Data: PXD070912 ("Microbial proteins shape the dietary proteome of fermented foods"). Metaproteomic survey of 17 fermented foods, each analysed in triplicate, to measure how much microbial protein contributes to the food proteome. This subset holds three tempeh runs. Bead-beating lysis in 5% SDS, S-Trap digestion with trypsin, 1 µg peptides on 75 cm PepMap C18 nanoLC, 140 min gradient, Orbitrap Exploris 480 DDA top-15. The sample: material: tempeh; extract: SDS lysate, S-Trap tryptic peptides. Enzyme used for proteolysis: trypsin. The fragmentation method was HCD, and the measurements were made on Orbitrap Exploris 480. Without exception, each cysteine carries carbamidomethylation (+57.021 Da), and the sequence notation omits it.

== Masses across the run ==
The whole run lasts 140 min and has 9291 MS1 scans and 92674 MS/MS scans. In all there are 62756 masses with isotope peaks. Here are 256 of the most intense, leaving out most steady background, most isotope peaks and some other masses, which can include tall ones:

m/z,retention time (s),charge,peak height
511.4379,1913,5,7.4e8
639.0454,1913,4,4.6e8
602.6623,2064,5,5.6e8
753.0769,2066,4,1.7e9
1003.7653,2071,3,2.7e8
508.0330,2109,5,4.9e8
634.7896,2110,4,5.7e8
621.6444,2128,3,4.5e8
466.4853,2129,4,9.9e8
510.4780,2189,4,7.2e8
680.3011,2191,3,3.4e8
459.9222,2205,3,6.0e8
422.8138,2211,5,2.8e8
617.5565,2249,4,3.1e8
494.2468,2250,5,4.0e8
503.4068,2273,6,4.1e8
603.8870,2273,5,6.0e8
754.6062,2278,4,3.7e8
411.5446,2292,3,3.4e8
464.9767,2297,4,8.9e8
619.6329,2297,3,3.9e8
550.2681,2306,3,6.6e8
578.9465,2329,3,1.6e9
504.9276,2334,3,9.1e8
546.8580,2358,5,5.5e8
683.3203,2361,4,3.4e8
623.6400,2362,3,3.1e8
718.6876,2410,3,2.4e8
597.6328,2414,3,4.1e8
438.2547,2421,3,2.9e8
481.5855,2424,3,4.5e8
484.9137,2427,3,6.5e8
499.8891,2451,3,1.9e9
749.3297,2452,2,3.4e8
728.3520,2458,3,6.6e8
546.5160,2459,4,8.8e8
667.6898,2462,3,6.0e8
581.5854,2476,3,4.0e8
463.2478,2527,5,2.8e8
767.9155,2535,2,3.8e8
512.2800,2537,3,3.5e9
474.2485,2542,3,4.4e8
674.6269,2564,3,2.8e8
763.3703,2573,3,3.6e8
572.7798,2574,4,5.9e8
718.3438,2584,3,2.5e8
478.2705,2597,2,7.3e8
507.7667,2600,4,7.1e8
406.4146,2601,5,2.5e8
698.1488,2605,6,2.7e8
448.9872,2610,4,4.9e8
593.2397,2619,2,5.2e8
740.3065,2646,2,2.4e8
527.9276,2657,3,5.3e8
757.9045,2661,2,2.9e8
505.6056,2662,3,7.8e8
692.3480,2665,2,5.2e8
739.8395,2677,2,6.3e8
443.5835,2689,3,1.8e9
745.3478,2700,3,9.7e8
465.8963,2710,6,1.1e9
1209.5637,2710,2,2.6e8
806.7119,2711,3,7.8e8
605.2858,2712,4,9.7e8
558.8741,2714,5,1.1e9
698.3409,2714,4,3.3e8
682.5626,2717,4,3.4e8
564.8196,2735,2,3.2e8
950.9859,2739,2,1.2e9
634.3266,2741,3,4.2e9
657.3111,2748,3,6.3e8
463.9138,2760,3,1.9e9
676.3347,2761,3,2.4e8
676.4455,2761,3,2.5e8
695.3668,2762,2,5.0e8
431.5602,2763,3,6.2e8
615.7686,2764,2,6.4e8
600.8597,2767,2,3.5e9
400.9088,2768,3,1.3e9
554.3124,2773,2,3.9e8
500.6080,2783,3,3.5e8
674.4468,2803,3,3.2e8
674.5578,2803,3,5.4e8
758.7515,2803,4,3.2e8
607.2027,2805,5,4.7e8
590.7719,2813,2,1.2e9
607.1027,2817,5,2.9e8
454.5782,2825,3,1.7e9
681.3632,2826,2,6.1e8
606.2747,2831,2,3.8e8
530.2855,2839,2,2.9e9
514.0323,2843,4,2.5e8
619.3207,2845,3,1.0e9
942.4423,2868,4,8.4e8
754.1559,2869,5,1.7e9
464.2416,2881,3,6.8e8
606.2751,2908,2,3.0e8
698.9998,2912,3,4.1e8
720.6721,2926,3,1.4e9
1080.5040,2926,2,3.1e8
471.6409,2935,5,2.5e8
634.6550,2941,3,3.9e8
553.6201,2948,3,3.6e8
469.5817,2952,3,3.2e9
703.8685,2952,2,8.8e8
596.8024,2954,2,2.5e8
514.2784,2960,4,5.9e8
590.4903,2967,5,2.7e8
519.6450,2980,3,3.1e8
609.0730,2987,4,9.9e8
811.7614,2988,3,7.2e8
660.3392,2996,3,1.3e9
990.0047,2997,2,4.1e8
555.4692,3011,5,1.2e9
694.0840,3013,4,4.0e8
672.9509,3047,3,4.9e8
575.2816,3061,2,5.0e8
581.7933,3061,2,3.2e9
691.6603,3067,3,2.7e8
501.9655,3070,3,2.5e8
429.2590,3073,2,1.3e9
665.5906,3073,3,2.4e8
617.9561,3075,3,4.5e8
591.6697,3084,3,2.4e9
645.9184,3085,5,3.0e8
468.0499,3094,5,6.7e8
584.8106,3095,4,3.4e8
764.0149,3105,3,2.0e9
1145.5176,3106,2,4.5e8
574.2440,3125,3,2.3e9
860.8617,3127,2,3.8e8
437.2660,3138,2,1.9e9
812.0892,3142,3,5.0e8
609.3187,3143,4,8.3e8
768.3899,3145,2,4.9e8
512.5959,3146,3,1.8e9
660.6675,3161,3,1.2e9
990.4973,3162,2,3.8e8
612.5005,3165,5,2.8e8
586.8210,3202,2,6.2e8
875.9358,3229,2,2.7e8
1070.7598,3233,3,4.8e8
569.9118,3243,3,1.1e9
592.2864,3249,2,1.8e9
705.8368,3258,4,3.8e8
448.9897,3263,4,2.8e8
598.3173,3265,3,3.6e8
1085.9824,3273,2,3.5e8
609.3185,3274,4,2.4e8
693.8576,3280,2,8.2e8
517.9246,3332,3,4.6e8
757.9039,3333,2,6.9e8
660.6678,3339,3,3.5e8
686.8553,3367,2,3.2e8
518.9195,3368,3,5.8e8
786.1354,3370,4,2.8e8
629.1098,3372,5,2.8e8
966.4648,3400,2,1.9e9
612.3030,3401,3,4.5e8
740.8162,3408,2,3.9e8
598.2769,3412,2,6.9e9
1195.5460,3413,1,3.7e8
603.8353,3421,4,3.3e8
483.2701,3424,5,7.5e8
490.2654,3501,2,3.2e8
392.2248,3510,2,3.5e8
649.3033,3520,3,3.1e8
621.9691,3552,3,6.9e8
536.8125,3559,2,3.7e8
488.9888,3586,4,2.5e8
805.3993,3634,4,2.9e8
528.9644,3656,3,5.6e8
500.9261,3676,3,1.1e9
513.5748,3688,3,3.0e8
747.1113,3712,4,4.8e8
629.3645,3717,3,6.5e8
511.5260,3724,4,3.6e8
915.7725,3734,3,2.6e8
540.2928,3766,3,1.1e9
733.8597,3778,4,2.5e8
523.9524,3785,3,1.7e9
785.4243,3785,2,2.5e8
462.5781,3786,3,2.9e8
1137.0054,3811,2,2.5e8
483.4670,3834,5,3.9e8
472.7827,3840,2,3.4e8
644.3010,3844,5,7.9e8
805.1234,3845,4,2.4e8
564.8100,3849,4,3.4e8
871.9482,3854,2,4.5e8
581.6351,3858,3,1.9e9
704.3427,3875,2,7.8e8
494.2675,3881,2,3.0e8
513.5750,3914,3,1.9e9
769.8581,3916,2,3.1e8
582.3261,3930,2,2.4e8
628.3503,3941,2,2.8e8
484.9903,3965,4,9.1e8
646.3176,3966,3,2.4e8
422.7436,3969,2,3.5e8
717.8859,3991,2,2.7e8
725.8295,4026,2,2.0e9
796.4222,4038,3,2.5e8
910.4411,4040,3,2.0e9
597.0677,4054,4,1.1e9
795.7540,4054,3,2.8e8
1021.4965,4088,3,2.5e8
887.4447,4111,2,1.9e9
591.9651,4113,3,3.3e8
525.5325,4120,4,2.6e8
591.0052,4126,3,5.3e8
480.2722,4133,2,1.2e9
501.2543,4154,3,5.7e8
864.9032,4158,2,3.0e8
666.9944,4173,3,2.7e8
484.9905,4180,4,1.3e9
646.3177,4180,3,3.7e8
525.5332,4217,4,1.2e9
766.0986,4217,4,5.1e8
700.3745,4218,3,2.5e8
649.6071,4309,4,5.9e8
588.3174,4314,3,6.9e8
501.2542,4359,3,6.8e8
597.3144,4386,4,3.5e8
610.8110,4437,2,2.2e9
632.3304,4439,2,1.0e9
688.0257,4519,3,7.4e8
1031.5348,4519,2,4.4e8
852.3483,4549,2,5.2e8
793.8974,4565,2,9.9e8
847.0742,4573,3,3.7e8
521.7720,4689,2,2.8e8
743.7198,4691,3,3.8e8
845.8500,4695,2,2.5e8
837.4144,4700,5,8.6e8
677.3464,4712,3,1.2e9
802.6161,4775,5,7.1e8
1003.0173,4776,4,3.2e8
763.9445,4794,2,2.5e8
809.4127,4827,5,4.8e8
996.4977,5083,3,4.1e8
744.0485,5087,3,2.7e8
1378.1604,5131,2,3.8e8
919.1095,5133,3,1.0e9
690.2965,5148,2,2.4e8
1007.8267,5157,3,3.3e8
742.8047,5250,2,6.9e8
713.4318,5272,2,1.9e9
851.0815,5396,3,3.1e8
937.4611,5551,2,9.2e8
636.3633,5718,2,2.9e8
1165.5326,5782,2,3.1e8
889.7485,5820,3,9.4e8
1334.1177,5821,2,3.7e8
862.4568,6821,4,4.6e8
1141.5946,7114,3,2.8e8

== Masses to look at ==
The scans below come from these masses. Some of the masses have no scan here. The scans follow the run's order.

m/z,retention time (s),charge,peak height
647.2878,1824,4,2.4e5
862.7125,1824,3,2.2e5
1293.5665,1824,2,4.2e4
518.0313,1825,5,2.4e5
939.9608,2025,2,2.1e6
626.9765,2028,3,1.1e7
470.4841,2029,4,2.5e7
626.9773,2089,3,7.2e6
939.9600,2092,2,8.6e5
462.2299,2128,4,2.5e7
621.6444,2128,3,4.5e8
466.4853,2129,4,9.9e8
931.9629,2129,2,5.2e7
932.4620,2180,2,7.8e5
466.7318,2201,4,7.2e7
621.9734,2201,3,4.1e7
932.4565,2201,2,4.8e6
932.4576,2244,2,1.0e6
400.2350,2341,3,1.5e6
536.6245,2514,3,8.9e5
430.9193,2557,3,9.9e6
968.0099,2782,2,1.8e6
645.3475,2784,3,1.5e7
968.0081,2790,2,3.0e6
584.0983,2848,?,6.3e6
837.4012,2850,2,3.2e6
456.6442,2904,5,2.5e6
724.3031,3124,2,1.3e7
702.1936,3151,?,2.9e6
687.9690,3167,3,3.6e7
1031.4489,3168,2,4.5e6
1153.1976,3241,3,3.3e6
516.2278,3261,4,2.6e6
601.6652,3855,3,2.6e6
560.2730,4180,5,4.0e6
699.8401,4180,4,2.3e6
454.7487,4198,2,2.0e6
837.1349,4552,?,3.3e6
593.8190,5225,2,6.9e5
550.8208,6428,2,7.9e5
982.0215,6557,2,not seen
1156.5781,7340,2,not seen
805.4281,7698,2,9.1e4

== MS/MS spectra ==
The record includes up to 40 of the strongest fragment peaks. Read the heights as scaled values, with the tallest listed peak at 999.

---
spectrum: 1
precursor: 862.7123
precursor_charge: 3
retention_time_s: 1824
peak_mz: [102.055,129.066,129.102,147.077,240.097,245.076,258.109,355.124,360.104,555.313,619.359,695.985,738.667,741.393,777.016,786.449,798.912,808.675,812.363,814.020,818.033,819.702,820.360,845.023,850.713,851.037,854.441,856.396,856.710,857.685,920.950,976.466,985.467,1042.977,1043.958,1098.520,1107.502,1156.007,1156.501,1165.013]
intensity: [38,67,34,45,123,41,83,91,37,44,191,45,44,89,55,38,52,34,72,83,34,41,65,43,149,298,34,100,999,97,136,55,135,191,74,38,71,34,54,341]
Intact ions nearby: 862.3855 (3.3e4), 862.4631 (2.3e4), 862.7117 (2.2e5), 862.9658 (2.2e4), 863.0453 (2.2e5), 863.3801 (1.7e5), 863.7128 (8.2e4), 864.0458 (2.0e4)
Fragment matches: 555.31 (y10(2+)) | 619.36 (y11(2+) +K) | 741.39 (y13(2+) +ED) | 798.91 (y14(2+) +D) | 920.95 (y16(2+) +DE) | 985.47 (y17(2+) +E) | 1042.98 (y18(2+) +D) | 1107.50 (y19(2+) +E) | 738.67 (y19(3+)) | 1165.01 (y20(2+) +D) | 777.02 (y20(3+)) | 819.70 (y21(3+) +Q) | 258.11 (b2 +EQ) | 129.10 (y1-18) | 976.47 (y17-18(2+)) | 1156.01 (y20-18(2+)) | 1156.50 (y20-17(2+)) | 240.10 (b2-18) | 355.12 (b3-18) | 102.06 (a1) | 856.71 (parent-18(3+)) | 245.08 (DE internal) | 360.10 (DED internal)
Shortlist:
#1 EQDEDEDEDEDKPRPSRPSQGK, 90%

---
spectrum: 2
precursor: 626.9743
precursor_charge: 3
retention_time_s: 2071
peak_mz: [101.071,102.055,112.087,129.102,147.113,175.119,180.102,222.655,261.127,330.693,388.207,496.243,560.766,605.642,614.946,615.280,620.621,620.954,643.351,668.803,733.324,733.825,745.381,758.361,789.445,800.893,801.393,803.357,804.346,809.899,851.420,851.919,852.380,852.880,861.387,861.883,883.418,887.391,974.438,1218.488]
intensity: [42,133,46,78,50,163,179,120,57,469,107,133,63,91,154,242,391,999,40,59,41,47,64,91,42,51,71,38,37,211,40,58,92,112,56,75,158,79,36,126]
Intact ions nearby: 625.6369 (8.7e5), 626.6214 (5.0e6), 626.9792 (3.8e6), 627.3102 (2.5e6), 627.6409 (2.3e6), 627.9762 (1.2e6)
Fragment matches: 147.11 (y1 +K) | 789.45 (y6) | 745.38 (y12(2+)) | 809.90 (y13(2+) +E) | 883.42 (y14(2+) +M[+15.9949]) | 261.13 (b2 +IM[+15.9949]) | 129.10 (y1-18) | 800.89 (y13-18(2+)) | 801.39 (y13-17(2+)) | 851.42 (y14-64(2+)) | 605.64 (parent-64(3+)) | 101.07 (imm(Q)) | 102.06 (imm(E)) | 851.92 (y14-64(2+)+i)
Shortlist:
#1 IM[+15.9949]ENQSEELEEKQKK, 90%

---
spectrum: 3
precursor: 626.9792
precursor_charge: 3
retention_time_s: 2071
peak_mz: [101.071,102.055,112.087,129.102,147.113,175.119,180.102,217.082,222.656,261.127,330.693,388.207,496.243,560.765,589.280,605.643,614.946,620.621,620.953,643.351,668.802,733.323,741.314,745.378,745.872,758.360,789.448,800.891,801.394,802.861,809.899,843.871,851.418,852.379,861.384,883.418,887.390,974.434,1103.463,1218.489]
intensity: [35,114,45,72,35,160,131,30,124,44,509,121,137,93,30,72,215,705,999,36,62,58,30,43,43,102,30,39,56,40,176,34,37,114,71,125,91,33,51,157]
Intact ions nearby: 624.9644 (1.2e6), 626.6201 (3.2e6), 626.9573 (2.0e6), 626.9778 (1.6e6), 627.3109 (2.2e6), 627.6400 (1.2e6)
Same precursor as scan 2 and at about the same time. The peaks in common include scan 2's b2, y1, y6, y12(2+), y13(2+) and y14(2+).
Fragment matches: 147.11 (y1 +K) | 789.45 (y6) | 745.38 (y12(2+)) | 809.90 (y13(2+) +E) | 883.42 (y14(2+) +M[+15.9949]) | 589.28 (y14(3+)) | 261.13 (b2 +IM[+15.9949]) | 802.86 (b13(2+)) | 129.10 (y1-18) | 800.89 (y13-18(2+)) | 801.39 (y13-17(2+)) | 851.42 (y14-64(2+)) | 605.64 (parent-64(3+)) | 101.07 (imm(Q)) | 102.06 (imm(E)) | 745.87 (y12(2+)+i)
Shortlist:
#1 IM[+15.9949]ENQSEELEEKQKK, 90%

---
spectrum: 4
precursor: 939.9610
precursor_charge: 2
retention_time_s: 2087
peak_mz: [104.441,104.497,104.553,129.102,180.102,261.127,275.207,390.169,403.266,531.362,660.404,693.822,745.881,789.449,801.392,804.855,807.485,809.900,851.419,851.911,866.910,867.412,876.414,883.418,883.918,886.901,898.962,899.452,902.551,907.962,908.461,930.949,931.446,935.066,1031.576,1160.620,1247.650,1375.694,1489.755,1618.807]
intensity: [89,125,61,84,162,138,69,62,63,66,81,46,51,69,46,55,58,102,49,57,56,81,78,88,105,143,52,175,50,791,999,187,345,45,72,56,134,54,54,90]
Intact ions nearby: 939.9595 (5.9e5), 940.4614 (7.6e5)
Same neutral mass as scan 2, in a different charge state and at about the same time. Shared peaks include that scan's b2, y6, y13(2+) and y14(2+).
Fragment matches: 275.21 (y2 +KK) | 403.27 (y3 +Q) | 531.36 (y4 +K) | 660.40 (y5 +E) | 789.45 (y6 +E) | 1031.58 (y8 +EL) | 1160.62 (y9 +E) | 1247.65 (y10 +S) | 1375.69 (y11 +Q) | 1489.76 (y12 +N) | 1618.81 (y13 +E) | 809.90 (y13(2+)) | 883.42 (y14(2+) +M[+15.9949]) | 261.13 (b2 +IM[+15.9949]) | 390.17 (b3 +E) | 866.91 (b14(2+)) | 129.10 (y1-18) | 801.39 (y13-17(2+)) | 851.42 (y14-64(2+)) | 907.96 (parent-64(2+)) | 930.95 (parent-18(2+)) | 931.45 (parent-17(2+)) | 867.41 (b14(2+)+i) | 883.92 (y14(2+)+i) | 908.46 (parent-64(2+)+i)
Shortlist:
#1 IM[+15.9949]ENQSEELEEKQKK, 99%

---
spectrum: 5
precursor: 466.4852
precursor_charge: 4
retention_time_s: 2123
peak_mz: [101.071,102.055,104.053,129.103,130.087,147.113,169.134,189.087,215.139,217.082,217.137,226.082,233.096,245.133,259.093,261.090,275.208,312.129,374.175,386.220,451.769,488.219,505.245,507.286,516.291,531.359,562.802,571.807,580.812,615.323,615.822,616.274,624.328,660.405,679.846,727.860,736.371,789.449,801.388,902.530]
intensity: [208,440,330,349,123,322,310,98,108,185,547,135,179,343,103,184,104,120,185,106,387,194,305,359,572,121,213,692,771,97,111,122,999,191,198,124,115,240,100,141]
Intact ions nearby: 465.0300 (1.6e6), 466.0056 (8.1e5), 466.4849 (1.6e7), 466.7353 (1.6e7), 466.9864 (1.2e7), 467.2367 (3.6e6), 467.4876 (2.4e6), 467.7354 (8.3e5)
Against scan 2, this peptide measures about 15.99 Da lighter. Recurring here: scan 2's y1 and y6. Moved by the same mass: scan 2's b2 to 245.13.
Fragment matches: 147.11 (y1 +K) | 275.21 (y2 +K) | 531.36 (y4 +KQ) | 660.41 (y5 +E) | 789.45 (y6 +E) | 902.53 (y7 +L) | 451.77 (y7(2+)) | 516.29 (y8(2+) +E) | 580.81 (y9(2+) +E) | 624.33 (y10(2+) +S) | 245.13 (b2 +IM) | 374.18 (b3 +E) | 488.22 (b4 +N) | 616.27 (b5 +Q) | 129.10 (y1-18) | 130.09 (y1-17) | 386.22 (y6-18(2+)) | 507.29 (y8-18(2+)) | 571.81 (y9-18(2+)) | 615.32 (y10-18(2+)) | 679.85 (y11-17(2+)) | 736.37 (y12-18(2+)) | 801.39 (y13-17(2+)) | 217.14 (a2) | 189.09 (SE-28 internal) | 217.08 (SE internal) | 233.10 (ME-28 internal) | 259.09 (EE internal) | 261.09 (ME internal) | 101.07 (imm(Q)) | 102.06 (imm(E)) | 104.05 (imm(M)) | 615.82 (y10-18(2+)+i)
Shortlist:
#1 IMENQSEELEEKQKK, 99%

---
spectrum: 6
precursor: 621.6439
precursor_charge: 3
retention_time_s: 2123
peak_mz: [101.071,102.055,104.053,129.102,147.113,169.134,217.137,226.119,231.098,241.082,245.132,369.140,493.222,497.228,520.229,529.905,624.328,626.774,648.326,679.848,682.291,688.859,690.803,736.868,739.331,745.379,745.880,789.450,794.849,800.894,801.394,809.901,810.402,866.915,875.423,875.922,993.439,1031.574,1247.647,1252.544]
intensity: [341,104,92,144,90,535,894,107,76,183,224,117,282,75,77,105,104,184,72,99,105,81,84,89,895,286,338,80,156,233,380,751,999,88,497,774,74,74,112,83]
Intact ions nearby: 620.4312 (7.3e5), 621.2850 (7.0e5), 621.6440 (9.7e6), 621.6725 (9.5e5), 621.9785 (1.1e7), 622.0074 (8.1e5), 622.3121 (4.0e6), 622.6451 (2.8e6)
The same neutral mass as scan 5, at another charge and at about the same time. Recurring here: scan 5's b2, y1, y6 and y10(2+).
Fragment matches: 147.11 (y1 +K) | 789.45 (y6) | 1031.57 (y8 +EL) | 1247.65 (y10 +SE) | 624.33 (y10(2+)) | 745.38 (y12(2+) +NQ) | 809.90 (y13(2+) +E) | 875.42 (y14(2+) +M) | 245.13 (b2 +IM) | 129.10 (y1-18) | 679.85 (y11-17(2+)) | 736.87 (y12-17(2+)) | 800.89 (y13-18(2+)) | 801.39 (y13-17(2+)) | 866.92 (y14-17(2+)) | 217.14 (a2) | 101.07 (imm(Q)) | 102.06 (imm(E)) | 104.05 (imm(M)) | 745.88 (y12(2+)+i) | 810.40 (y13(2+)+i) | 875.92 (y14(2+)+i)
Shortlist:
#1 IMENQSEELEEKQKK, 99%

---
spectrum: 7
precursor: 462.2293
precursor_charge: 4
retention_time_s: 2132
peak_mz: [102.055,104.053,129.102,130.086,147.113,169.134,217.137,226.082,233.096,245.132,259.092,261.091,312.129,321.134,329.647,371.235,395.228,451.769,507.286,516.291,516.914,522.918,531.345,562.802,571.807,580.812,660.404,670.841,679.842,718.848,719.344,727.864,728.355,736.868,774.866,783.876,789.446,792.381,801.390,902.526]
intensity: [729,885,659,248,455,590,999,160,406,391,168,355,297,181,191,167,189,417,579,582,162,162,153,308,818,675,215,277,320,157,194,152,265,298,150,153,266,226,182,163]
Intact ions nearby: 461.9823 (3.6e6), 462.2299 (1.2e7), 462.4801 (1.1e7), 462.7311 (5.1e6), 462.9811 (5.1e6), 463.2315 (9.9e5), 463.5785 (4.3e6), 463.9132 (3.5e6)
Against scan 6, this peptide measures about 17.02 Da lighter. Recurring here: that scan's b2, y1 and y6. Shifted by that mass, divided by the ion's charge: that scan's y12(2+) to 736.87, y13(2+) to 801.39.
Fragment matches: 147.11 (y1 +K) | 660.40 (y5) | 789.45 (y6 +E) | 395.23 (y6(2+)) | 902.53 (y7 +L) | 451.77 (y7(2+)) | 516.29 (y8(2+) +E) | 580.81 (y9(2+) +E) | 679.84 (y11(2+) +Q[-17.0265]S) | 736.87 (y12(2+) +N) | 801.39 (y13(2+) +E) | 245.13 (b2 +IM) | 129.10 (y1-18) | 130.09 (y1-17) | 507.29 (y8-18(2+)) | 571.81 (y9-18(2+)) | 670.84 (y11-18(2+)) | 727.86 (y12-18(2+)) | 728.36 (y12-17(2+)) | 792.38 (y13-18(2+)) | 217.14 (a2) | 226.08 (NQ[-17.0265] internal) | 233.10 (ME-28 internal) | 259.09 (EE internal) | 261.09 (ME internal) | 102.06 (imm(E)) | 104.05 (imm(M))
Shortlist:
#1 IMENQ[-17.0265]SEELEEKQKK, 55%
#2 IMEN[-17.0265]QSEELEEKQKK, 20%
Positional isomers that this scan does not fully resolve.

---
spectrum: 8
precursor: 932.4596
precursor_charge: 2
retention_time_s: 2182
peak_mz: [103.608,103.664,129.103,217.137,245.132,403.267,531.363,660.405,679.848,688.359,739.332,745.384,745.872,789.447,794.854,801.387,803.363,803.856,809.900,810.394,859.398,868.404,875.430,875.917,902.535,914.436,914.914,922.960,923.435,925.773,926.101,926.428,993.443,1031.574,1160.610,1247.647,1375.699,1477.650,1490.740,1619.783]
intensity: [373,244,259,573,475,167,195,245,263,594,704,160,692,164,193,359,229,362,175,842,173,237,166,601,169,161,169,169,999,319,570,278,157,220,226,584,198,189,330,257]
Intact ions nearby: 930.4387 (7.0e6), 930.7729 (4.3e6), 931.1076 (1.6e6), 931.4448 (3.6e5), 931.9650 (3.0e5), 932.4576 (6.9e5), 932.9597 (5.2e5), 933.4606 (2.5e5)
Relative to scan 5, the neutral mass is about 0.99 Da heavier. The peaks in common include scan 5's b2, y4, y5, y6 and y7.
Fragment matches: 403.27 (y3 +QKK) | 531.36 (y4 +K) | 660.41 (y5 +E) | 789.45 (y6 +E) | 902.54 (y7 +L) | 1031.57 (y8 +E) | 1160.61 (y9 +E) | 1247.65 (y10 +S) | 1375.70 (y11 +Q) | 688.36 (y11(2+)) | 1490.74 (y12 +N[+0.9840]) | 745.87 (y12(2+)) | 1619.78 (y13 +E) | 810.39 (y13(2+)) | 875.92 (y14(2+) +M) | 245.13 (b2 +IM) | 859.40 (b14(2+)) | 129.10 (y1-18) | 679.85 (y11-17(2+)) | 801.39 (y13-18(2+)) | 217.14 (a2)
Shortlist:
#1 IMEN[+0.9840]QSEELEEKQKK, 98%

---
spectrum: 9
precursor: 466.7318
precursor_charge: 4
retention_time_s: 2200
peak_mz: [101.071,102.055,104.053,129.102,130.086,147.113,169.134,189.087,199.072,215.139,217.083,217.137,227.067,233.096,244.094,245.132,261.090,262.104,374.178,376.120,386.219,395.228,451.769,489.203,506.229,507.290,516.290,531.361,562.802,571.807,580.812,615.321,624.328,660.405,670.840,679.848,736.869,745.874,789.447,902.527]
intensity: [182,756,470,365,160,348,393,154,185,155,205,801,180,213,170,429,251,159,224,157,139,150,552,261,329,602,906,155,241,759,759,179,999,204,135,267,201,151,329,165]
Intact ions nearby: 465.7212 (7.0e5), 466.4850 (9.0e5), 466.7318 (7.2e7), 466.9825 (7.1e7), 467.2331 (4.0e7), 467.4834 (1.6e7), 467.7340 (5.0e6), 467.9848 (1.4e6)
Same neutral mass as scan 8, in a different charge state and at about the same time. The peaks in common include that scan's b2, y4, y5, y6, y7 and y12(2+).
Fragment matches: 147.11 (y1 +K) | 531.36 (y4 +KQK) | 660.41 (y5 +E) | 789.45 (y6 +E) | 395.23 (y6(2+)) | 902.53 (y7 +L) | 451.77 (y7(2+)) | 516.29 (y8(2+) +E) | 580.81 (y9(2+) +E) | 624.33 (y10(2+) +S) | 745.87 (y12(2+) +N[+0.9840]Q) | 245.13 (b2 +IM) | 374.18 (b3 +E) | 489.20 (b4 +N[+0.9840]) | 129.10 (y1-18) | 130.09 (y1-17) | 386.22 (y6-18(2+)) | 507.29 (y8-18(2+)) | 571.81 (y9-18(2+)) | 615.32 (y10-18(2+)) | 679.85 (y11-17(2+)) | 736.87 (y12-18(2+)) | 217.14 (a2) | 189.09 (SE-28 internal) | 199.07 (SE-18 internal) | 217.08 (SE internal) | 233.10 (ME-28 internal) | 244.09 (N[+0.9840]Q internal) | 261.09 (ME internal) | 376.12 (MEN[+0.9840] internal) | 101.07 (imm(Q)) | 102.06 (imm(E)) | 104.05 (imm(M))
Shortlist:
#1 IMEN[+0.9840]QSEELEEKQKK, 90%
#2 IMENQ[+0.9840]SEELEEKQKK, 5%
Positional isomers that this scan does not fully resolve.

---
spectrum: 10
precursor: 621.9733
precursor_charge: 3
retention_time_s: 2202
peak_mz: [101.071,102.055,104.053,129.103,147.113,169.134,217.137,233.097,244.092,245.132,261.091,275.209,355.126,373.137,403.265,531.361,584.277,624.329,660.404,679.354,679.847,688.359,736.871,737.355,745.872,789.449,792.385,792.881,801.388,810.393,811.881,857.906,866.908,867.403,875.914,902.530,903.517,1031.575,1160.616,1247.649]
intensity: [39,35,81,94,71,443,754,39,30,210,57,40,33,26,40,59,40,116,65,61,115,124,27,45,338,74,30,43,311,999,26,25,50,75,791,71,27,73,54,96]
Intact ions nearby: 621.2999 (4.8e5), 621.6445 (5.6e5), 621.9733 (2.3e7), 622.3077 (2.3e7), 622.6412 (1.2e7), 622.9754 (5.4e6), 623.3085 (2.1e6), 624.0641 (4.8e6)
Same neutral mass as scan 9, at another charge and at about the same time. The peaks in common include that scan's b2, y1, y4, y5, y6, y7, y10(2+) and y12(2+).
Fragment matches: 147.11 (y1 +K) | 275.21 (y2 +K) | 403.27 (y3 +Q) | 531.36 (y4 +K) | 660.40 (y5 +E) | 789.45 (y6 +E) | 902.53 (y7 +L) | 1031.58 (y8 +E) | 1160.62 (y9 +E) | 1247.65 (y10 +S) | 624.33 (y10(2+)) | 688.36 (y11(2+) +Q) | 745.87 (y12(2+) +N[+0.9840]) | 810.39 (y13(2+) +E) | 875.91 (y14(2+) +M) | 584.28 (y14(3+)) | 245.13 (b2 +IM) | 129.10 (y1-18) | 679.35 (y11-18(2+)) | 679.85 (y11-17(2+)) | 736.87 (y12-18(2+)) | 737.36 (y12-17(2+)) | 801.39 (y13-18(2+)) | 866.91 (y14-18(2+)) | 867.40 (y14-17(2+)) | 217.14 (a2) | 233.10 (ME-28 internal) | 244.09 (N[+0.9840]Q internal) | 261.09 (ME internal) | 355.13 (EN[+0.9840]Q-18 internal) | 373.14 (EN[+0.9840]Q internal) | 101.07 (imm(Q)) | 102.06 (imm(E)) | 104.05 (imm(M))
Shortlist:
#1 IMEN[+0.9840]QSEELEEKQKK, 98%

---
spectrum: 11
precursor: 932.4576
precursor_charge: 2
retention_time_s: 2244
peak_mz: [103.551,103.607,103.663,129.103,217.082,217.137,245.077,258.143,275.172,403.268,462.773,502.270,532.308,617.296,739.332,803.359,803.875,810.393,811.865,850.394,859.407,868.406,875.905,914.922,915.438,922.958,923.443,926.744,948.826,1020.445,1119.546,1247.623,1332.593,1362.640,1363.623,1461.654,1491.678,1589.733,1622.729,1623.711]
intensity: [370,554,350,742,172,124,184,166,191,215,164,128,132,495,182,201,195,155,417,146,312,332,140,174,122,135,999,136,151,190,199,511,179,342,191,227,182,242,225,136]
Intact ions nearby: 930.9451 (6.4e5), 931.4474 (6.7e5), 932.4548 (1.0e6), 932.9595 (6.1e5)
Fragment matches: 403.27 (y3 +QKK) | 810.39 (y13(2+)) | 875.91 (y14(2+) +M) | 1461.65 (b12) | 859.41 (b14(2+) +QK) | 129.10 (y1-18) | 850.39 (b14-18(2+)) | 217.14 (a2) | 923.44 (parent-18(2+))
Shortlist:
#1 IMEN[+0.9840]QSEELEEKQKK, 25%
#2 IMENQ[+0.9840]SEELEEKQKK, 15%
Positional isomers that this scan does not fully resolve.

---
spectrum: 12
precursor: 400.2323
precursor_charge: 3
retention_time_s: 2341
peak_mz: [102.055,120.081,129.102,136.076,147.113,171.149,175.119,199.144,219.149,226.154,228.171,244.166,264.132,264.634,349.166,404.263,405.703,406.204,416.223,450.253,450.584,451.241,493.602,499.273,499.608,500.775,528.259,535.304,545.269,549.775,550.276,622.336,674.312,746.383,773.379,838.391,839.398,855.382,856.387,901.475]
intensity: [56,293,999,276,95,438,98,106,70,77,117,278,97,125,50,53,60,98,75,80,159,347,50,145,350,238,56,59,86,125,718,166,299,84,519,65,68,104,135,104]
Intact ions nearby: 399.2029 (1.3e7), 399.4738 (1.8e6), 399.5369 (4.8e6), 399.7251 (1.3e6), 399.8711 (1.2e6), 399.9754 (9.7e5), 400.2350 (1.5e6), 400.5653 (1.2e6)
Fragment matches: 416.22 (y4) | 545.27 (y5 +E) | 674.31 (y6 +E) | 773.38 (y7 +V) | 901.48 (y8 +K) | 451.24 (y8(2+)) | 500.78 (y9(2+) +V) | 199.14 (b2 +VV) | 264.13 (y5-18(2+)) | 171.15 (a2) | 102.06 (imm(E))
Shortlist:
#1 VVVKVEESRPG, 99%

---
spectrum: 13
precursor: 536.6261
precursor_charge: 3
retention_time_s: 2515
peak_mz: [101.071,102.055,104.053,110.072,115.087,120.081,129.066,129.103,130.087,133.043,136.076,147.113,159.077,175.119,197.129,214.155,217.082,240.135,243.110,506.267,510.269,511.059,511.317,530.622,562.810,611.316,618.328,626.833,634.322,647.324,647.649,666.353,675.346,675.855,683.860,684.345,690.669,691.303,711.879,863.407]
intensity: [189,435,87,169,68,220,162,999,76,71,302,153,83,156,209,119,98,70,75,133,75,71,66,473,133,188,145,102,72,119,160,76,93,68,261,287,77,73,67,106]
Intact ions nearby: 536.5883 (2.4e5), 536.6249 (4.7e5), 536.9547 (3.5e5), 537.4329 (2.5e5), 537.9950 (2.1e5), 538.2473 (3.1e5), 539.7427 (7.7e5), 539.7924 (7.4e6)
Fragment matches: 175.12 (y1 +R) | 510.27 (y4 +YAT) | 611.32 (y5 +T) | 506.27 (y9(2+)) | 562.81 (y10(2+) +L) | 626.83 (y11(2+) +Q) | 683.86 (y12(2+) +N) | 618.33 (y11-17(2+)) | 675.35 (y12-17(2+)) | 101.07 (a1) | 214.16 (a2) | 530.62 (parent-18(3+)) | 136.08 (imm(Y))
Shortlist:
#1 QINQLNSAKTYATR, 99%

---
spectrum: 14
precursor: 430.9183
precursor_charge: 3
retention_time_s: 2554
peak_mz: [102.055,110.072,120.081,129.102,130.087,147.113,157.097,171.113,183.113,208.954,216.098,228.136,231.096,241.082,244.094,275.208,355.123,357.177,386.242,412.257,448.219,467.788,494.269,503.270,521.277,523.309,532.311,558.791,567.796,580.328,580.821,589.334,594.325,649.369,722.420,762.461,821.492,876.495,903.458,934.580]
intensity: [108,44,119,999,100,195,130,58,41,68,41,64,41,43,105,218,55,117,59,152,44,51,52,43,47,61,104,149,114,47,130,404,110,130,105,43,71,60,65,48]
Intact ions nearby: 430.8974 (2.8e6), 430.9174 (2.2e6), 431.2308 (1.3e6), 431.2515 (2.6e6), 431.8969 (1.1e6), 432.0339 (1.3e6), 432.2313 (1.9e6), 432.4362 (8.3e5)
Fragment matches: 147.11 (y1 +K) | 275.21 (y2 +K) | 594.33 (y5 +GFD) | 722.42 (y6 +K) | 821.49 (y7 +V) | 934.58 (y8 +L) | 467.79 (y8(2+)) | 532.31 (y9(2+) +E) | 589.33 (y10(2+) +N) | 228.14 (b2 +IN) | 357.18 (b3 +E) | 129.10 (y1-18) | 130.09 (y1-17) | 523.31 (y9-18(2+)) | 580.33 (y10-18(2+)) | 580.82 (y10-17(2+)) | 216.10 (NE-28 internal) | 244.09 (NE internal) | 448.22 (KGFD internal) | 102.06 (imm(E)) | 120.08 (imm(F))
Shortlist:
#1 INELVKGFDKK, 99%

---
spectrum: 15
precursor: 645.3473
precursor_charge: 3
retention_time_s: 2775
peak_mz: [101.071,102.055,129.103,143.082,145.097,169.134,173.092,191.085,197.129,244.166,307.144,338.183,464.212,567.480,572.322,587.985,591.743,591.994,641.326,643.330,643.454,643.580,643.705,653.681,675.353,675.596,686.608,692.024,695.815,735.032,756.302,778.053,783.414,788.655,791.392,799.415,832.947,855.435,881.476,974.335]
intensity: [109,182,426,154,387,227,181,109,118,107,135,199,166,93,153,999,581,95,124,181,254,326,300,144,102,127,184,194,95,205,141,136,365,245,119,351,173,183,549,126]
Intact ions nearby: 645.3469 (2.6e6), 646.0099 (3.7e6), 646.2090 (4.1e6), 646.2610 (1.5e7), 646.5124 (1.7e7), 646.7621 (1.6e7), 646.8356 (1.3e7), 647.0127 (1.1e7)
Fragment matches: 783.41 (y14(2+)) | 832.95 (y15(2+) +V) | 881.48 (y16(2+) +P) | 587.99 (y16(3+)) | 173.09 (b2 +TA) | 129.10 (y1-18) | 145.10 (a2) | 101.07 (imm(Q)) | 102.06 (imm(E))
Shortlist:
#1 TAPVAEKAKDYTLQAAEK, 60%

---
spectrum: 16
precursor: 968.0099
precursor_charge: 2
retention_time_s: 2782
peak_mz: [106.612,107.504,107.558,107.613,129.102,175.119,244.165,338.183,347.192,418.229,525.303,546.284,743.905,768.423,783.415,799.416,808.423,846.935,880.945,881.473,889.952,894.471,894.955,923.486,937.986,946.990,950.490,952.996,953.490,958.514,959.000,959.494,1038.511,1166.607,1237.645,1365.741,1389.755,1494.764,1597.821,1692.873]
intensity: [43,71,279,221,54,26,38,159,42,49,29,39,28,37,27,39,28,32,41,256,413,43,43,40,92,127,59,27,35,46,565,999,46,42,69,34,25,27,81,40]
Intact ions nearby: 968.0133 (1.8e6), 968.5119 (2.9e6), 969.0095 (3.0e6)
Fragment matches: 347.19 (y3 +AEK) | 418.23 (y4 +A) | 546.28 (y5 +Q) | 923.49 (y8 +YTL) | 1038.51 (y9 +D) | 1166.61 (y10 +K) | 1237.65 (y11 +A) | 1365.74 (y12 +K) | 1494.76 (y13 +E) | 783.42 (y14(2+) +A) | 881.47 (y16(2+) +PV) | 768.42 (b8) | 894.47 (b17(2+)) | 129.10 (y1-18) | 958.51 (parent-18(2+)) | 959.00 (parent-17(2+)) | 525.30 (PVAEK internal) | 959.49 (parent-17(2+)+i)
Shortlist:
#1 TAPVAEKAKDYTLQAAEK via the M+1 peak, 90%

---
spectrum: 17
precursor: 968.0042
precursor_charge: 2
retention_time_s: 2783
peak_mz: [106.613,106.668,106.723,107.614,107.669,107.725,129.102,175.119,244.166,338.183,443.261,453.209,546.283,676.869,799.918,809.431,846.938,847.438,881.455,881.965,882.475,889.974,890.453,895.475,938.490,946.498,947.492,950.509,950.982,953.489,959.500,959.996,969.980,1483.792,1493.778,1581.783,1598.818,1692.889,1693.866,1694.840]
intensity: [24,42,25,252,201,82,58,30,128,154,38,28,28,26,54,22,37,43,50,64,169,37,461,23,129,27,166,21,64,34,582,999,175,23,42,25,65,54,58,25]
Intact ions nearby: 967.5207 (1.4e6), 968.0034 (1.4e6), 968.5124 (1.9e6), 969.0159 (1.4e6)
Fragment matches: 175.12 (y1 +R) | 338.18 (y2 +Y) | 453.21 (y3 +D) | 546.28 (b4) | 946.50 (y7-18) | 953.49 (b8-18) | 959.50 (parent-17(2+)) | 960.00 (parent-17(2+)+i)
Shortlist:
#1 FNQRSPQLQNLRDYR, 80%

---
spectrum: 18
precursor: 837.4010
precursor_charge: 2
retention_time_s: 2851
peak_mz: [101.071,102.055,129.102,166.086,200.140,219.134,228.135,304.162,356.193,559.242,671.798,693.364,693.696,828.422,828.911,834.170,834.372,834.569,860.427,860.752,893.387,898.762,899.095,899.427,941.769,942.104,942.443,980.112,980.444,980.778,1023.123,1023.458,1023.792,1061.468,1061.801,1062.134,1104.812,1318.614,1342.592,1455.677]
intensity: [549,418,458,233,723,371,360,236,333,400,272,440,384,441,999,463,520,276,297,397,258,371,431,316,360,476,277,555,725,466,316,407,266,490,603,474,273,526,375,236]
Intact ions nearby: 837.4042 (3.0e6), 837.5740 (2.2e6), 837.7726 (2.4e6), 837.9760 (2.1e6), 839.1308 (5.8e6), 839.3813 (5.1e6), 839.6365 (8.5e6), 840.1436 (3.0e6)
Fragment matches: 219.13 (y2 +VT) | 1318.61 (y13) | 228.14 (b2 +NL) | 356.19 (b3 +Q) | 1342.59 (b13) | 671.80 (b13(2+)) | 1455.68 (b14 +I) | 102.06 (y1-18) | 200.14 (a2) | 101.07 (imm(Q))
Shortlist:
#1 NLQGENEGEDKGAIVT, 75%

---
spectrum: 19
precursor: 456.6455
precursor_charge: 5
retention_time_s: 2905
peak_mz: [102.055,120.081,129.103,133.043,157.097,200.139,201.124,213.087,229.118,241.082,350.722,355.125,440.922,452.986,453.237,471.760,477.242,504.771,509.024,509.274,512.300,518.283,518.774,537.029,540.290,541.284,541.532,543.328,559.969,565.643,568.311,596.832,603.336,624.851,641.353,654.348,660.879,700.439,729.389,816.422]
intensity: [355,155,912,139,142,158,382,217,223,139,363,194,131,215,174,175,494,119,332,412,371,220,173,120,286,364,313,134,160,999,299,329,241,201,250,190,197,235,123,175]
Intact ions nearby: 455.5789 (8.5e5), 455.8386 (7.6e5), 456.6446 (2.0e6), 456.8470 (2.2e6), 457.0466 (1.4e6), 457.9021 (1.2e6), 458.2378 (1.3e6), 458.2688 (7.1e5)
Fragment matches: 471.76 (y8(2+)) | 540.29 (y9(2+) +H) | 596.83 (y10(2+) +L) | 660.88 (y11(2+) +K) | 440.92 (y11(3+)) | 512.30 (y13(3+) +TL) | 565.64 (y14(3+) +C) | 603.34 (y15(3+) +I) | 641.35 (y16(3+) +N) | 229.12 (b2 +VE) | 201.12 (a2) | 453.24 (parent-17(5+)) | 102.06 (imm(E)) | 133.04 (imm(C(cam)))
Shortlist:
#1 VEENICTLKLHENIARPSR, 99%

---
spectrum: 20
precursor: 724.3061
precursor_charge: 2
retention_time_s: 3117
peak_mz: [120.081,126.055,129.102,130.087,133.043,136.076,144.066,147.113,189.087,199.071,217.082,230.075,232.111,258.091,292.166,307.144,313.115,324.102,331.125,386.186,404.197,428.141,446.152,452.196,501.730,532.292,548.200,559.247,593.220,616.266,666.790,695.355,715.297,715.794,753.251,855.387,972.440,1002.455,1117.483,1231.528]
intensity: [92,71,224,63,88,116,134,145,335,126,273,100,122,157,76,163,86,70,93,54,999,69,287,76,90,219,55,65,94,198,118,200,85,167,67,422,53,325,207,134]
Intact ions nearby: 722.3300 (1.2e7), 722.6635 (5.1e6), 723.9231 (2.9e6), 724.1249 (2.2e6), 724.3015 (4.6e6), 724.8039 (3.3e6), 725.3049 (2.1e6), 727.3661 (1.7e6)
Fragment matches: 147.11 (y1 +K) | 307.14 (y2 +C) | 404.20 (y3 +P) | 532.29 (y4 +K) | 695.36 (y5 +Y) | 855.39 (y6 +C) | 1002.46 (y7 +F) | 501.73 (y7(2+)) | 1117.48 (y8 +D) | 559.25 (y8(2+)) | 1231.53 (y9 +N) | 616.27 (y9(2+)) | 666.79 (y10(2+) +T) | 217.08 (b2 +DT) | 331.13 (b3 +N) | 446.15 (b4 +D) | 593.22 (b5 +F) | 753.25 (b6 +C) | 129.10 (y1-18) | 130.09 (y1-17) | 386.19 (y3-18) | 199.07 (b2-18) | 313.12 (b3-18) | 428.14 (b4-18) | 189.09 (a2) | 715.30 (parent-18(2+)) | 715.79 (parent-17(2+)) | 258.09 (PC internal) | 292.17 (YK internal) | 324.10 (CY internal) | 452.20 (CYK internal) | 120.08 (imm(F)) | 133.04 (imm(C(cam))) | 136.08 (imm(Y))
Shortlist:
#1 DTNDFCYKPCK, 99%

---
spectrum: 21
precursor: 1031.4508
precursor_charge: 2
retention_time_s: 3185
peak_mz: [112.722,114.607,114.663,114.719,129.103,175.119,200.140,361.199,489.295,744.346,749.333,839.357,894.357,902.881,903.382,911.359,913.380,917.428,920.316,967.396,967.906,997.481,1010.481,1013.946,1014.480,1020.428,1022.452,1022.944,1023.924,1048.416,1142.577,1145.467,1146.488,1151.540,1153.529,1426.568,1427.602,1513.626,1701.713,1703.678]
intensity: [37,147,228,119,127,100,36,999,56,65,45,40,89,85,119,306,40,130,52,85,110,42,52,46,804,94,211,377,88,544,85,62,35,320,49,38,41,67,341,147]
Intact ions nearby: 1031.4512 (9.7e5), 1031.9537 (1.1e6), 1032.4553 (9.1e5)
Fragment matches: 175.12 (y1 +R) | 361.20 (y2 +W) | 749.33 (y5 +SWD) | 917.43 (y7 +PA) | 1014.48 (y8 +P) | 1151.54 (y9 +H) | 1513.63 (y12 +SCD) | 902.88 (y14(2+) +QY) | 967.40 (y15(2+) +E) | 911.36 (b7) | 1048.42 (b8 +H) | 1145.47 (b9 +P) | 1701.71 (b14) | 894.36 (y14-17(2+)) | 1020.43 (a8) | 1022.45 (parent-18(2+)) | 1022.94 (parent-17(2+)) | 903.38 (y14(2+)+i) | 967.91 (y15(2+)+i)
Shortlist:
#1 KEQYSCDHPPASWDWR, 99%

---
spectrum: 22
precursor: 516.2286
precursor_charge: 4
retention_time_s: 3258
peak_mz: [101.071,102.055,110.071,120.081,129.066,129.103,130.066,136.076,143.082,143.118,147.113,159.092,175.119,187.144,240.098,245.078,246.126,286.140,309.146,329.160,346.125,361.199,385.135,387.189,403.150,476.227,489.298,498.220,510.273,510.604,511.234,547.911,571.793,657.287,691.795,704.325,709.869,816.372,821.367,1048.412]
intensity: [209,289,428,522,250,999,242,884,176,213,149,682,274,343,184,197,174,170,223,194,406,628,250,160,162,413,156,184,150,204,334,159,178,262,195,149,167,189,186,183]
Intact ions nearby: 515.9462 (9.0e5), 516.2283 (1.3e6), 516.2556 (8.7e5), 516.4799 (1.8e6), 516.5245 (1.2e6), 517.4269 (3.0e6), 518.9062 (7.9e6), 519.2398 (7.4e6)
Same neutral mass as scan 21, in a different charge state. The peaks in common include that scan's b8, y1 and y2.
Fragment matches: 175.12 (y1 +R) | 361.20 (y2 +W) | 476.23 (y3 +D) | 1048.41 (b8) | 657.29 (b11(2+) +PPA) | 691.80 (b12-18(2+)) | 101.07 (imm(Q)) | 102.06 (imm(E)) | 110.07 (imm(H)) | 136.08 (imm(Y)) | 159.09 (imm(W))
Shortlist:
#1 KEQYSCDHPPASWDWR, 55%
#2 EQYSCDHPPASWDWRK, 35%
More than one sequence is compatible with the scan.

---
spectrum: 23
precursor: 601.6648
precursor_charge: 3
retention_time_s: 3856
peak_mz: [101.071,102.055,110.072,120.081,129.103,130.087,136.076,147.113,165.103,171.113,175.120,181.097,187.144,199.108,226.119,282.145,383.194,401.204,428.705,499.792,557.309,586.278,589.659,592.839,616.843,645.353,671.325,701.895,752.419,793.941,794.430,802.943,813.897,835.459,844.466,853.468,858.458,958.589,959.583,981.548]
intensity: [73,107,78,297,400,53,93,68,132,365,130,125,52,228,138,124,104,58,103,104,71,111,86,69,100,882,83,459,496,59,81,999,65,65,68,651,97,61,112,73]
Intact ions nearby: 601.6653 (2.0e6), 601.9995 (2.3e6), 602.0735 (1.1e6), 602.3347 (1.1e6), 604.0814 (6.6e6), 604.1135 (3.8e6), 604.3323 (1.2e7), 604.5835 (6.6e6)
Fragment matches: 175.12 (y1 +R) | 499.79 (y8(2+)) | 616.84 (y10(2+) +SF) | 645.35 (y11(2+) +G) | 701.90 (y12(2+) +I) | 752.42 (y13(2+) +T) | 802.94 (y14(2+) +T) | 853.47 (y15(2+) +T) | 199.11 (b2 +PT) | 401.20 (b4 +TT) | 981.55 (y8-17) | 793.94 (y14-18(2+)) | 794.43 (y14-17(2+)) | 844.47 (y15-18(2+)) | 181.10 (b2-18) | 282.15 (b3-18) | 383.19 (b4-18) | 171.11 (a2) | 226.12 (PQ internal) | 101.07 (imm(Q)) | 102.06 (imm(E)) | 120.08 (imm(F))
Shortlist:
#1 PTTTIGSFPQTVELRR, 99%

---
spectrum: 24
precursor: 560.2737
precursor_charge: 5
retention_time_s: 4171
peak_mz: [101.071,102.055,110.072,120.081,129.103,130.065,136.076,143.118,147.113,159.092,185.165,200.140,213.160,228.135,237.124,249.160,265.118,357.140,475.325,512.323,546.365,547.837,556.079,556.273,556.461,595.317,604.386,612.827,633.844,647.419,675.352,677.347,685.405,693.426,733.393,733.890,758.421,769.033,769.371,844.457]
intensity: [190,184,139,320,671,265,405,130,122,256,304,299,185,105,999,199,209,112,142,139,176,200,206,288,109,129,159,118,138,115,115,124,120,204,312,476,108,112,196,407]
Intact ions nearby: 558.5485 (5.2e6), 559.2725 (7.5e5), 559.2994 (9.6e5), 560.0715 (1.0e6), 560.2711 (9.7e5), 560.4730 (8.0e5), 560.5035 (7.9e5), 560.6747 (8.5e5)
Fragment matches: 147.11 (y1 +K) | 475.33 (y4 +VTK) | 546.37 (y5 +A) | 647.42 (y6 +T) | 595.32 (y11(2+)) | 769.03 (y20(3+)) | 265.12 (b2 +TY) | 129.10 (y1-18) | 237.12 (a2) | 556.46 (parent-18(5+)) | 110.07 (imm(H)) | 120.08 (imm(F)) | 136.08 (imm(Y)) | 159.09 (imm(W)) | 769.37 (y20(3+)+i)
Shortlist:
#1 TYNIFDHDPDFKNPN[+0.9840]GWSTAVTKK via the M+1 peak, 80%

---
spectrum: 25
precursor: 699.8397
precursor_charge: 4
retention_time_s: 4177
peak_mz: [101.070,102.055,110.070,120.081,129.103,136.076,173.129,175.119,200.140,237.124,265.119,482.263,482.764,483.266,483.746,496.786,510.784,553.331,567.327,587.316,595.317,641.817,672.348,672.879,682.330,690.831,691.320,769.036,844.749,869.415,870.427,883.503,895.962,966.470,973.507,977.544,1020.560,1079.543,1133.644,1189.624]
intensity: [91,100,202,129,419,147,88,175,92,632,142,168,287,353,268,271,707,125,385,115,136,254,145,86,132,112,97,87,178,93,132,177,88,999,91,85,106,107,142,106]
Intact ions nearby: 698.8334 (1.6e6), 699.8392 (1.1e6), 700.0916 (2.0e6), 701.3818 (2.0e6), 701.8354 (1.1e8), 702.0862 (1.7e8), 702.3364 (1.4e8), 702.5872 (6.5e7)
Fragment matches: 977.54 (y9) | 1189.62 (y11 +PN[+0.9840]) | 595.32 (y11(2+)) | 895.96 (y16(2+)) | 769.04 (y20(3+)) | 844.75 (y22(3+) +NI) | 265.12 (b2 +TY) | 129.10 (y1-18) | 237.12 (a2) | 110.07 (imm(H)) | 120.08 (imm(F)) | 136.08 (imm(Y))
Shortlist:
#1 TYNIFDHDPDFKNPN[+0.9840]GWSTAVTKK, 60%

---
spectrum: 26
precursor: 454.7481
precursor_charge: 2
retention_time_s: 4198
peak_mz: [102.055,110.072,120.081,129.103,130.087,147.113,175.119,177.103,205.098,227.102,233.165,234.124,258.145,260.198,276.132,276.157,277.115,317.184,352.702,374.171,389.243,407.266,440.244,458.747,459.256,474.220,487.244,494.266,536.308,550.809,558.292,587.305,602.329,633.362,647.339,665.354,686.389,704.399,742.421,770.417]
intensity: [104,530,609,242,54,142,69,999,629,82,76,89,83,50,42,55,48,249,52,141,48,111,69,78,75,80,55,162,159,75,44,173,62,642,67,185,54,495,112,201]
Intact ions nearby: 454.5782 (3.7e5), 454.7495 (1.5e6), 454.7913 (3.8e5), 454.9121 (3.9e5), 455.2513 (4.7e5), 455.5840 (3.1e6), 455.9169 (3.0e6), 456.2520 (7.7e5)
Fragment matches: 147.11 (y1 +K) | 260.20 (y2 +L) | 407.27 (y3 +F) | 536.31 (y4 +E) | 633.36 (y5 +P) | 317.18 (y5(2+)) | 704.40 (y6 +A) | 352.70 (y6(2+)) | 205.10 (b2 +GF) | 276.13 (b3 +A) | 129.10 (y1-18) | 130.09 (y1-17) | 686.39 (y6-18) | 177.10 (a2) | 227.10 (PE internal) | 374.17 (PEF internal) | 102.06 (imm(E)) | 120.08 (imm(F))
Shortlist:
#1 GFAPEFLK, 99%

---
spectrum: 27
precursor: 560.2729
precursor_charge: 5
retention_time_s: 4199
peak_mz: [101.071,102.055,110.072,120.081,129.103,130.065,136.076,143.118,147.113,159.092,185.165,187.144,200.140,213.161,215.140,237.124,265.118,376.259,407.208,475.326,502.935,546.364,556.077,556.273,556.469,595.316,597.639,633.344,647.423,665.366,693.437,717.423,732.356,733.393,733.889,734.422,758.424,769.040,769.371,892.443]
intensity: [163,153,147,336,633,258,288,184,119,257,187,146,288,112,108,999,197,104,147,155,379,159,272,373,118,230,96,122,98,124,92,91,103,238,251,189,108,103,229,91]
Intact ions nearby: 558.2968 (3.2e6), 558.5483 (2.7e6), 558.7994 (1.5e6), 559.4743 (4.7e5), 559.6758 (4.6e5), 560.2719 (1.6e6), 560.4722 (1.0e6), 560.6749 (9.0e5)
Fragment matches: 147.11 (y1 +K) | 376.26 (y3 +TK) | 475.33 (y4 +V) | 546.36 (y5 +A) | 595.32 (y11(2+)) | 597.64 (y16(3+)) | 769.04 (y20(3+)) | 265.12 (b2 +TY) | 129.10 (y1-18) | 717.42 (y7-17) | 237.12 (a2) | 556.47 (parent-18(5+)) | 110.07 (imm(H)) | 120.08 (imm(F)) | 136.08 (imm(Y)) | 159.09 (imm(W)) | 769.37 (y20(3+)+i)
Shortlist:
#1 TYNIFDHDPDFKNPN[+0.9840]GWSTAVTKK via the M+1 peak, 80%

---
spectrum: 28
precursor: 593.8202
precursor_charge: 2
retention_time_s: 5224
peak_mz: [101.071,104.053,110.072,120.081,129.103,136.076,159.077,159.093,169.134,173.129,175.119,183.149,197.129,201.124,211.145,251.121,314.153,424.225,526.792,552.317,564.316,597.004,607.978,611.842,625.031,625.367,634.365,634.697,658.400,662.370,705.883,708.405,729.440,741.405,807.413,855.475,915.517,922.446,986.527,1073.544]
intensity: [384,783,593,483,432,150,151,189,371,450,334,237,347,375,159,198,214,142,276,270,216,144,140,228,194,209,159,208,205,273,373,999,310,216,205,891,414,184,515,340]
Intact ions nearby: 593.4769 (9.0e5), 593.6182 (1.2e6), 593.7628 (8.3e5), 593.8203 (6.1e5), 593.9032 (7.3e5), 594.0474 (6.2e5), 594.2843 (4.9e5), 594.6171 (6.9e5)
Fragment matches: 175.12 (y1 +R) | 552.32 (y4 +TYL) | 708.41 (y6 +GV) | 855.48 (y7 +F) | 1073.54 (y9 +SM) | 201.12 (b2 +LS) | 314.15 (b3-18) | 173.13 (a2) | 104.05 (imm(M)) | 120.08 (imm(F)) | 136.08 (imm(Y))
Shortlist:
#1 LSMFGVTYLR, 99%

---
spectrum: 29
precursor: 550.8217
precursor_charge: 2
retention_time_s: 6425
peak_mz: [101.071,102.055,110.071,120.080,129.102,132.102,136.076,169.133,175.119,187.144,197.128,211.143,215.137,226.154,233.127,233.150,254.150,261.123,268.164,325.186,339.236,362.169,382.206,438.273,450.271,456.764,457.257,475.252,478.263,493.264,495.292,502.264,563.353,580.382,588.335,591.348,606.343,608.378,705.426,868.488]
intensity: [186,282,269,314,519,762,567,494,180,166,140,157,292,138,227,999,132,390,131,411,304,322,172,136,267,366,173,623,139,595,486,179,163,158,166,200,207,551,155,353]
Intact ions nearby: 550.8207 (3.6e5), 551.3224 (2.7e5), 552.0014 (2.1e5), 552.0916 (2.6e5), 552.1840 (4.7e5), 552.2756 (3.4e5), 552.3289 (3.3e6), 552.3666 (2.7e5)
Fragment matches: 132.10 (y1 +L) | 233.15 (y2 +T) | 493.26 (y4 +PY) | 606.34 (y5 +L) | 268.16 (b3 +LGP) | 495.29 (b5 +VQ) | 608.38 (b6 +L) | 705.43 (b7 +P) | 868.49 (b8 +Y) | 215.14 (y2-18) | 475.25 (y4-18) | 588.34 (y5-18) | 478.26 (b5-17) | 591.35 (b6-17) | 580.38 (a6) | 169.13 (PV-28 internal) | 197.13 (PV internal) | 211.14 (LP internal) | 233.13 (PY-28 internal) | 254.15 (GPV internal) | 261.12 (PY internal) | 325.19 (PVQ internal) | 362.17 (PYT internal) | 382.21 (GPVQ internal) | 438.27 (PVQL internal) | 502.26 (QLPY internal) | 101.07 (imm(Q)) | 136.08 (imm(Y))
Shortlist:
#1 LGPVQLPYTL, 99%

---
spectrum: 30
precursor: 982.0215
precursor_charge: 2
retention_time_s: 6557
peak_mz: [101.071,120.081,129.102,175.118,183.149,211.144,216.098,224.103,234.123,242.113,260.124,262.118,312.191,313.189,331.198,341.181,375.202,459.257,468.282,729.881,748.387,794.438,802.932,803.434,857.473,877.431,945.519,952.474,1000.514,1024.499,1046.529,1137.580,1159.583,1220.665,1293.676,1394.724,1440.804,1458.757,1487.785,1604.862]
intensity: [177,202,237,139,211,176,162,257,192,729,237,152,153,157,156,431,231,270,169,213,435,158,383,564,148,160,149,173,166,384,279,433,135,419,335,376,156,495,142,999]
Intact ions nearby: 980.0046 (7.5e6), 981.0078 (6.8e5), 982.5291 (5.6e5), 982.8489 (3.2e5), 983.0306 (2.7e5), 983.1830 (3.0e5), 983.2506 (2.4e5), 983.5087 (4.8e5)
Fragment matches: 748.39 (y6) | 877.43 (y7 +E) | 1024.50 (y8 +F) | 1137.58 (y9 +I) | 1293.68 (y11 +GV) | 1394.72 (y12 +T) | 1604.86 (y14 +PL) | 802.93 (y14(2+)) | 260.12 (b3 +AST) | 129.10 (y1-18) | 242.11 (b3-18) | 341.18 (b4-18) | 183.15 (PL-28 internal) | 211.14 (PL internal) | 312.19 (PLT internal) | 468.28 (PLTGV internal) | 120.08 (imm(F)) | 803.43 (y14(2+)+i)
Shortlist:
#1 ASTVPLTGVIFEPFEEVK, 90%

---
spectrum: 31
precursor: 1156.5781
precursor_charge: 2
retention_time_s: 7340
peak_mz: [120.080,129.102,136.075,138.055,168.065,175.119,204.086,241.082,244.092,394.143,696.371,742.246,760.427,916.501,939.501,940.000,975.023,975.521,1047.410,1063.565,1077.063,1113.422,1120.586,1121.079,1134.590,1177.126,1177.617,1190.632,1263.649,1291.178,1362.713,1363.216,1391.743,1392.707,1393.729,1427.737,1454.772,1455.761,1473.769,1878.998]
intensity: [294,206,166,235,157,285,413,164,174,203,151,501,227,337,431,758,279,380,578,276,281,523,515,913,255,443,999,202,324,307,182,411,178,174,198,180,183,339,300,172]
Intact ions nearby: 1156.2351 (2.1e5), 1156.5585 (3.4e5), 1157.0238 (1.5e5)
Fragment matches: no ion series assigned
Shortlist: no confident match

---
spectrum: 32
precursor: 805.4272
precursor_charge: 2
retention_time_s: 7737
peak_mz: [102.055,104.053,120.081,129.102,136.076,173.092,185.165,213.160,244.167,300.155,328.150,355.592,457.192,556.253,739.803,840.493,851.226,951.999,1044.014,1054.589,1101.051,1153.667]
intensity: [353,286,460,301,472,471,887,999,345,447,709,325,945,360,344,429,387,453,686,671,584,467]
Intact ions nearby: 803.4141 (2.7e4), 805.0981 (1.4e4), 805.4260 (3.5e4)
Fragment matches: 244.17 (y2 +PK) | 840.49 (y10) | 1054.59 (y12 +DV) | 1153.67 (y13 +V) | 328.15 (b3 +[+42.0106]-ADV) | 457.19 (b4 +E) | 129.10 (y1-18) | 300.16 (a3) | 102.06 (imm(E))
Shortlist:
#1 [+42.0106]-ADVEVDVAAAAAAGLPK, 90%

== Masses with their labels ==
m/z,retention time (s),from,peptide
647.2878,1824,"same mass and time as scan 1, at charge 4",EQDEDEDEDEDKPRPSRPSQGK
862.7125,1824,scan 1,EQDEDEDEDEDKPRPSRPSQGK
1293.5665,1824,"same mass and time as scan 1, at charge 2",EQDEDEDEDEDKPRPSRPSQGK
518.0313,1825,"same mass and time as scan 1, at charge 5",EQDEDEDEDEDKPRPSRPSQGK
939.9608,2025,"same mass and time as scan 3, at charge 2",IM[+15.9949]ENQSEELEEKQKK
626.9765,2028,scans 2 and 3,IM[+15.9949]ENQSEELEEKQKK
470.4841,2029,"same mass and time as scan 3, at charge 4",IM[+15.9949]ENQSEELEEKQKK
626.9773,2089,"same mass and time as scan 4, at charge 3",IM[+15.9949]ENQSEELEEKQKK
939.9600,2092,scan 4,IM[+15.9949]ENQSEELEEKQKK
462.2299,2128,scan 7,IMENQ[-17.0265]SEELEEKQKK (uncertain)
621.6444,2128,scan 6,IMENQSEELEEKQKK
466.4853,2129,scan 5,IMENQSEELEEKQKK
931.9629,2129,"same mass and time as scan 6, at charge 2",IMENQSEELEEKQKK
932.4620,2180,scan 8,IMEN[+0.9840]QSEELEEKQKK
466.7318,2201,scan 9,IMEN[+0.9840]QSEELEEKQKK (site uncertain)
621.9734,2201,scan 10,IMEN[+0.9840]QSEELEEKQKK
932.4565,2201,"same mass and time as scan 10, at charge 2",IMEN[+0.9840]QSEELEEKQKK
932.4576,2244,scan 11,IMEN[+0.9840]QSEELEEKQKK (only a guess)
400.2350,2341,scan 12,VVVKVEESRPG
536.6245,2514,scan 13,QINQLNSAKTYATR
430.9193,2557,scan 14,INELVKGFDKK
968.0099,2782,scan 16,TAPVAEKAKDYTLQAAEK via the M+1 peak
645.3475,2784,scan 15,TAPVAEKAKDYTLQAAEK (uncertain)
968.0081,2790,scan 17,FNQRSPQLQNLRDYR (uncertain)
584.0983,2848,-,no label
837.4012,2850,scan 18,NLQGENEGEDKGAIVT (uncertain)
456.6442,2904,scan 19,VEENICTLKLHENIARPSR
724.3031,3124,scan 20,DTNDFCYKPCK
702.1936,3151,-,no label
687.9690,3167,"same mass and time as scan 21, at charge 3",KEQYSCDHPPASWDWR
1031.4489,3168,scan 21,KEQYSCDHPPASWDWR
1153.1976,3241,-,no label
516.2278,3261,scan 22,KEQYSCDHPPASWDWR (uncertain)
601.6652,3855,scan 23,PTTTIGSFPQTVELRR
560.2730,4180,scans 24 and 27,TYNIFDHDPDFKNPN[+0.9840]GWSTAVTKK via the M+1 peak (uncertain)
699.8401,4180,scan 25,TYNIFDHDPDFKNPN[+0.9840]GWSTAVTKK (uncertain)
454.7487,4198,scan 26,GFAPEFLK
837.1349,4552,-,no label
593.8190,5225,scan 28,LSMFGVTYLR
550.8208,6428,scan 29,LGPVQLPYTL
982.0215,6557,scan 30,ASTVPLTGVIFEPFEEVK
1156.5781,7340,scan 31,no label
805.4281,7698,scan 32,[+42.0106]-ADVEVDVAAAAAAGLPK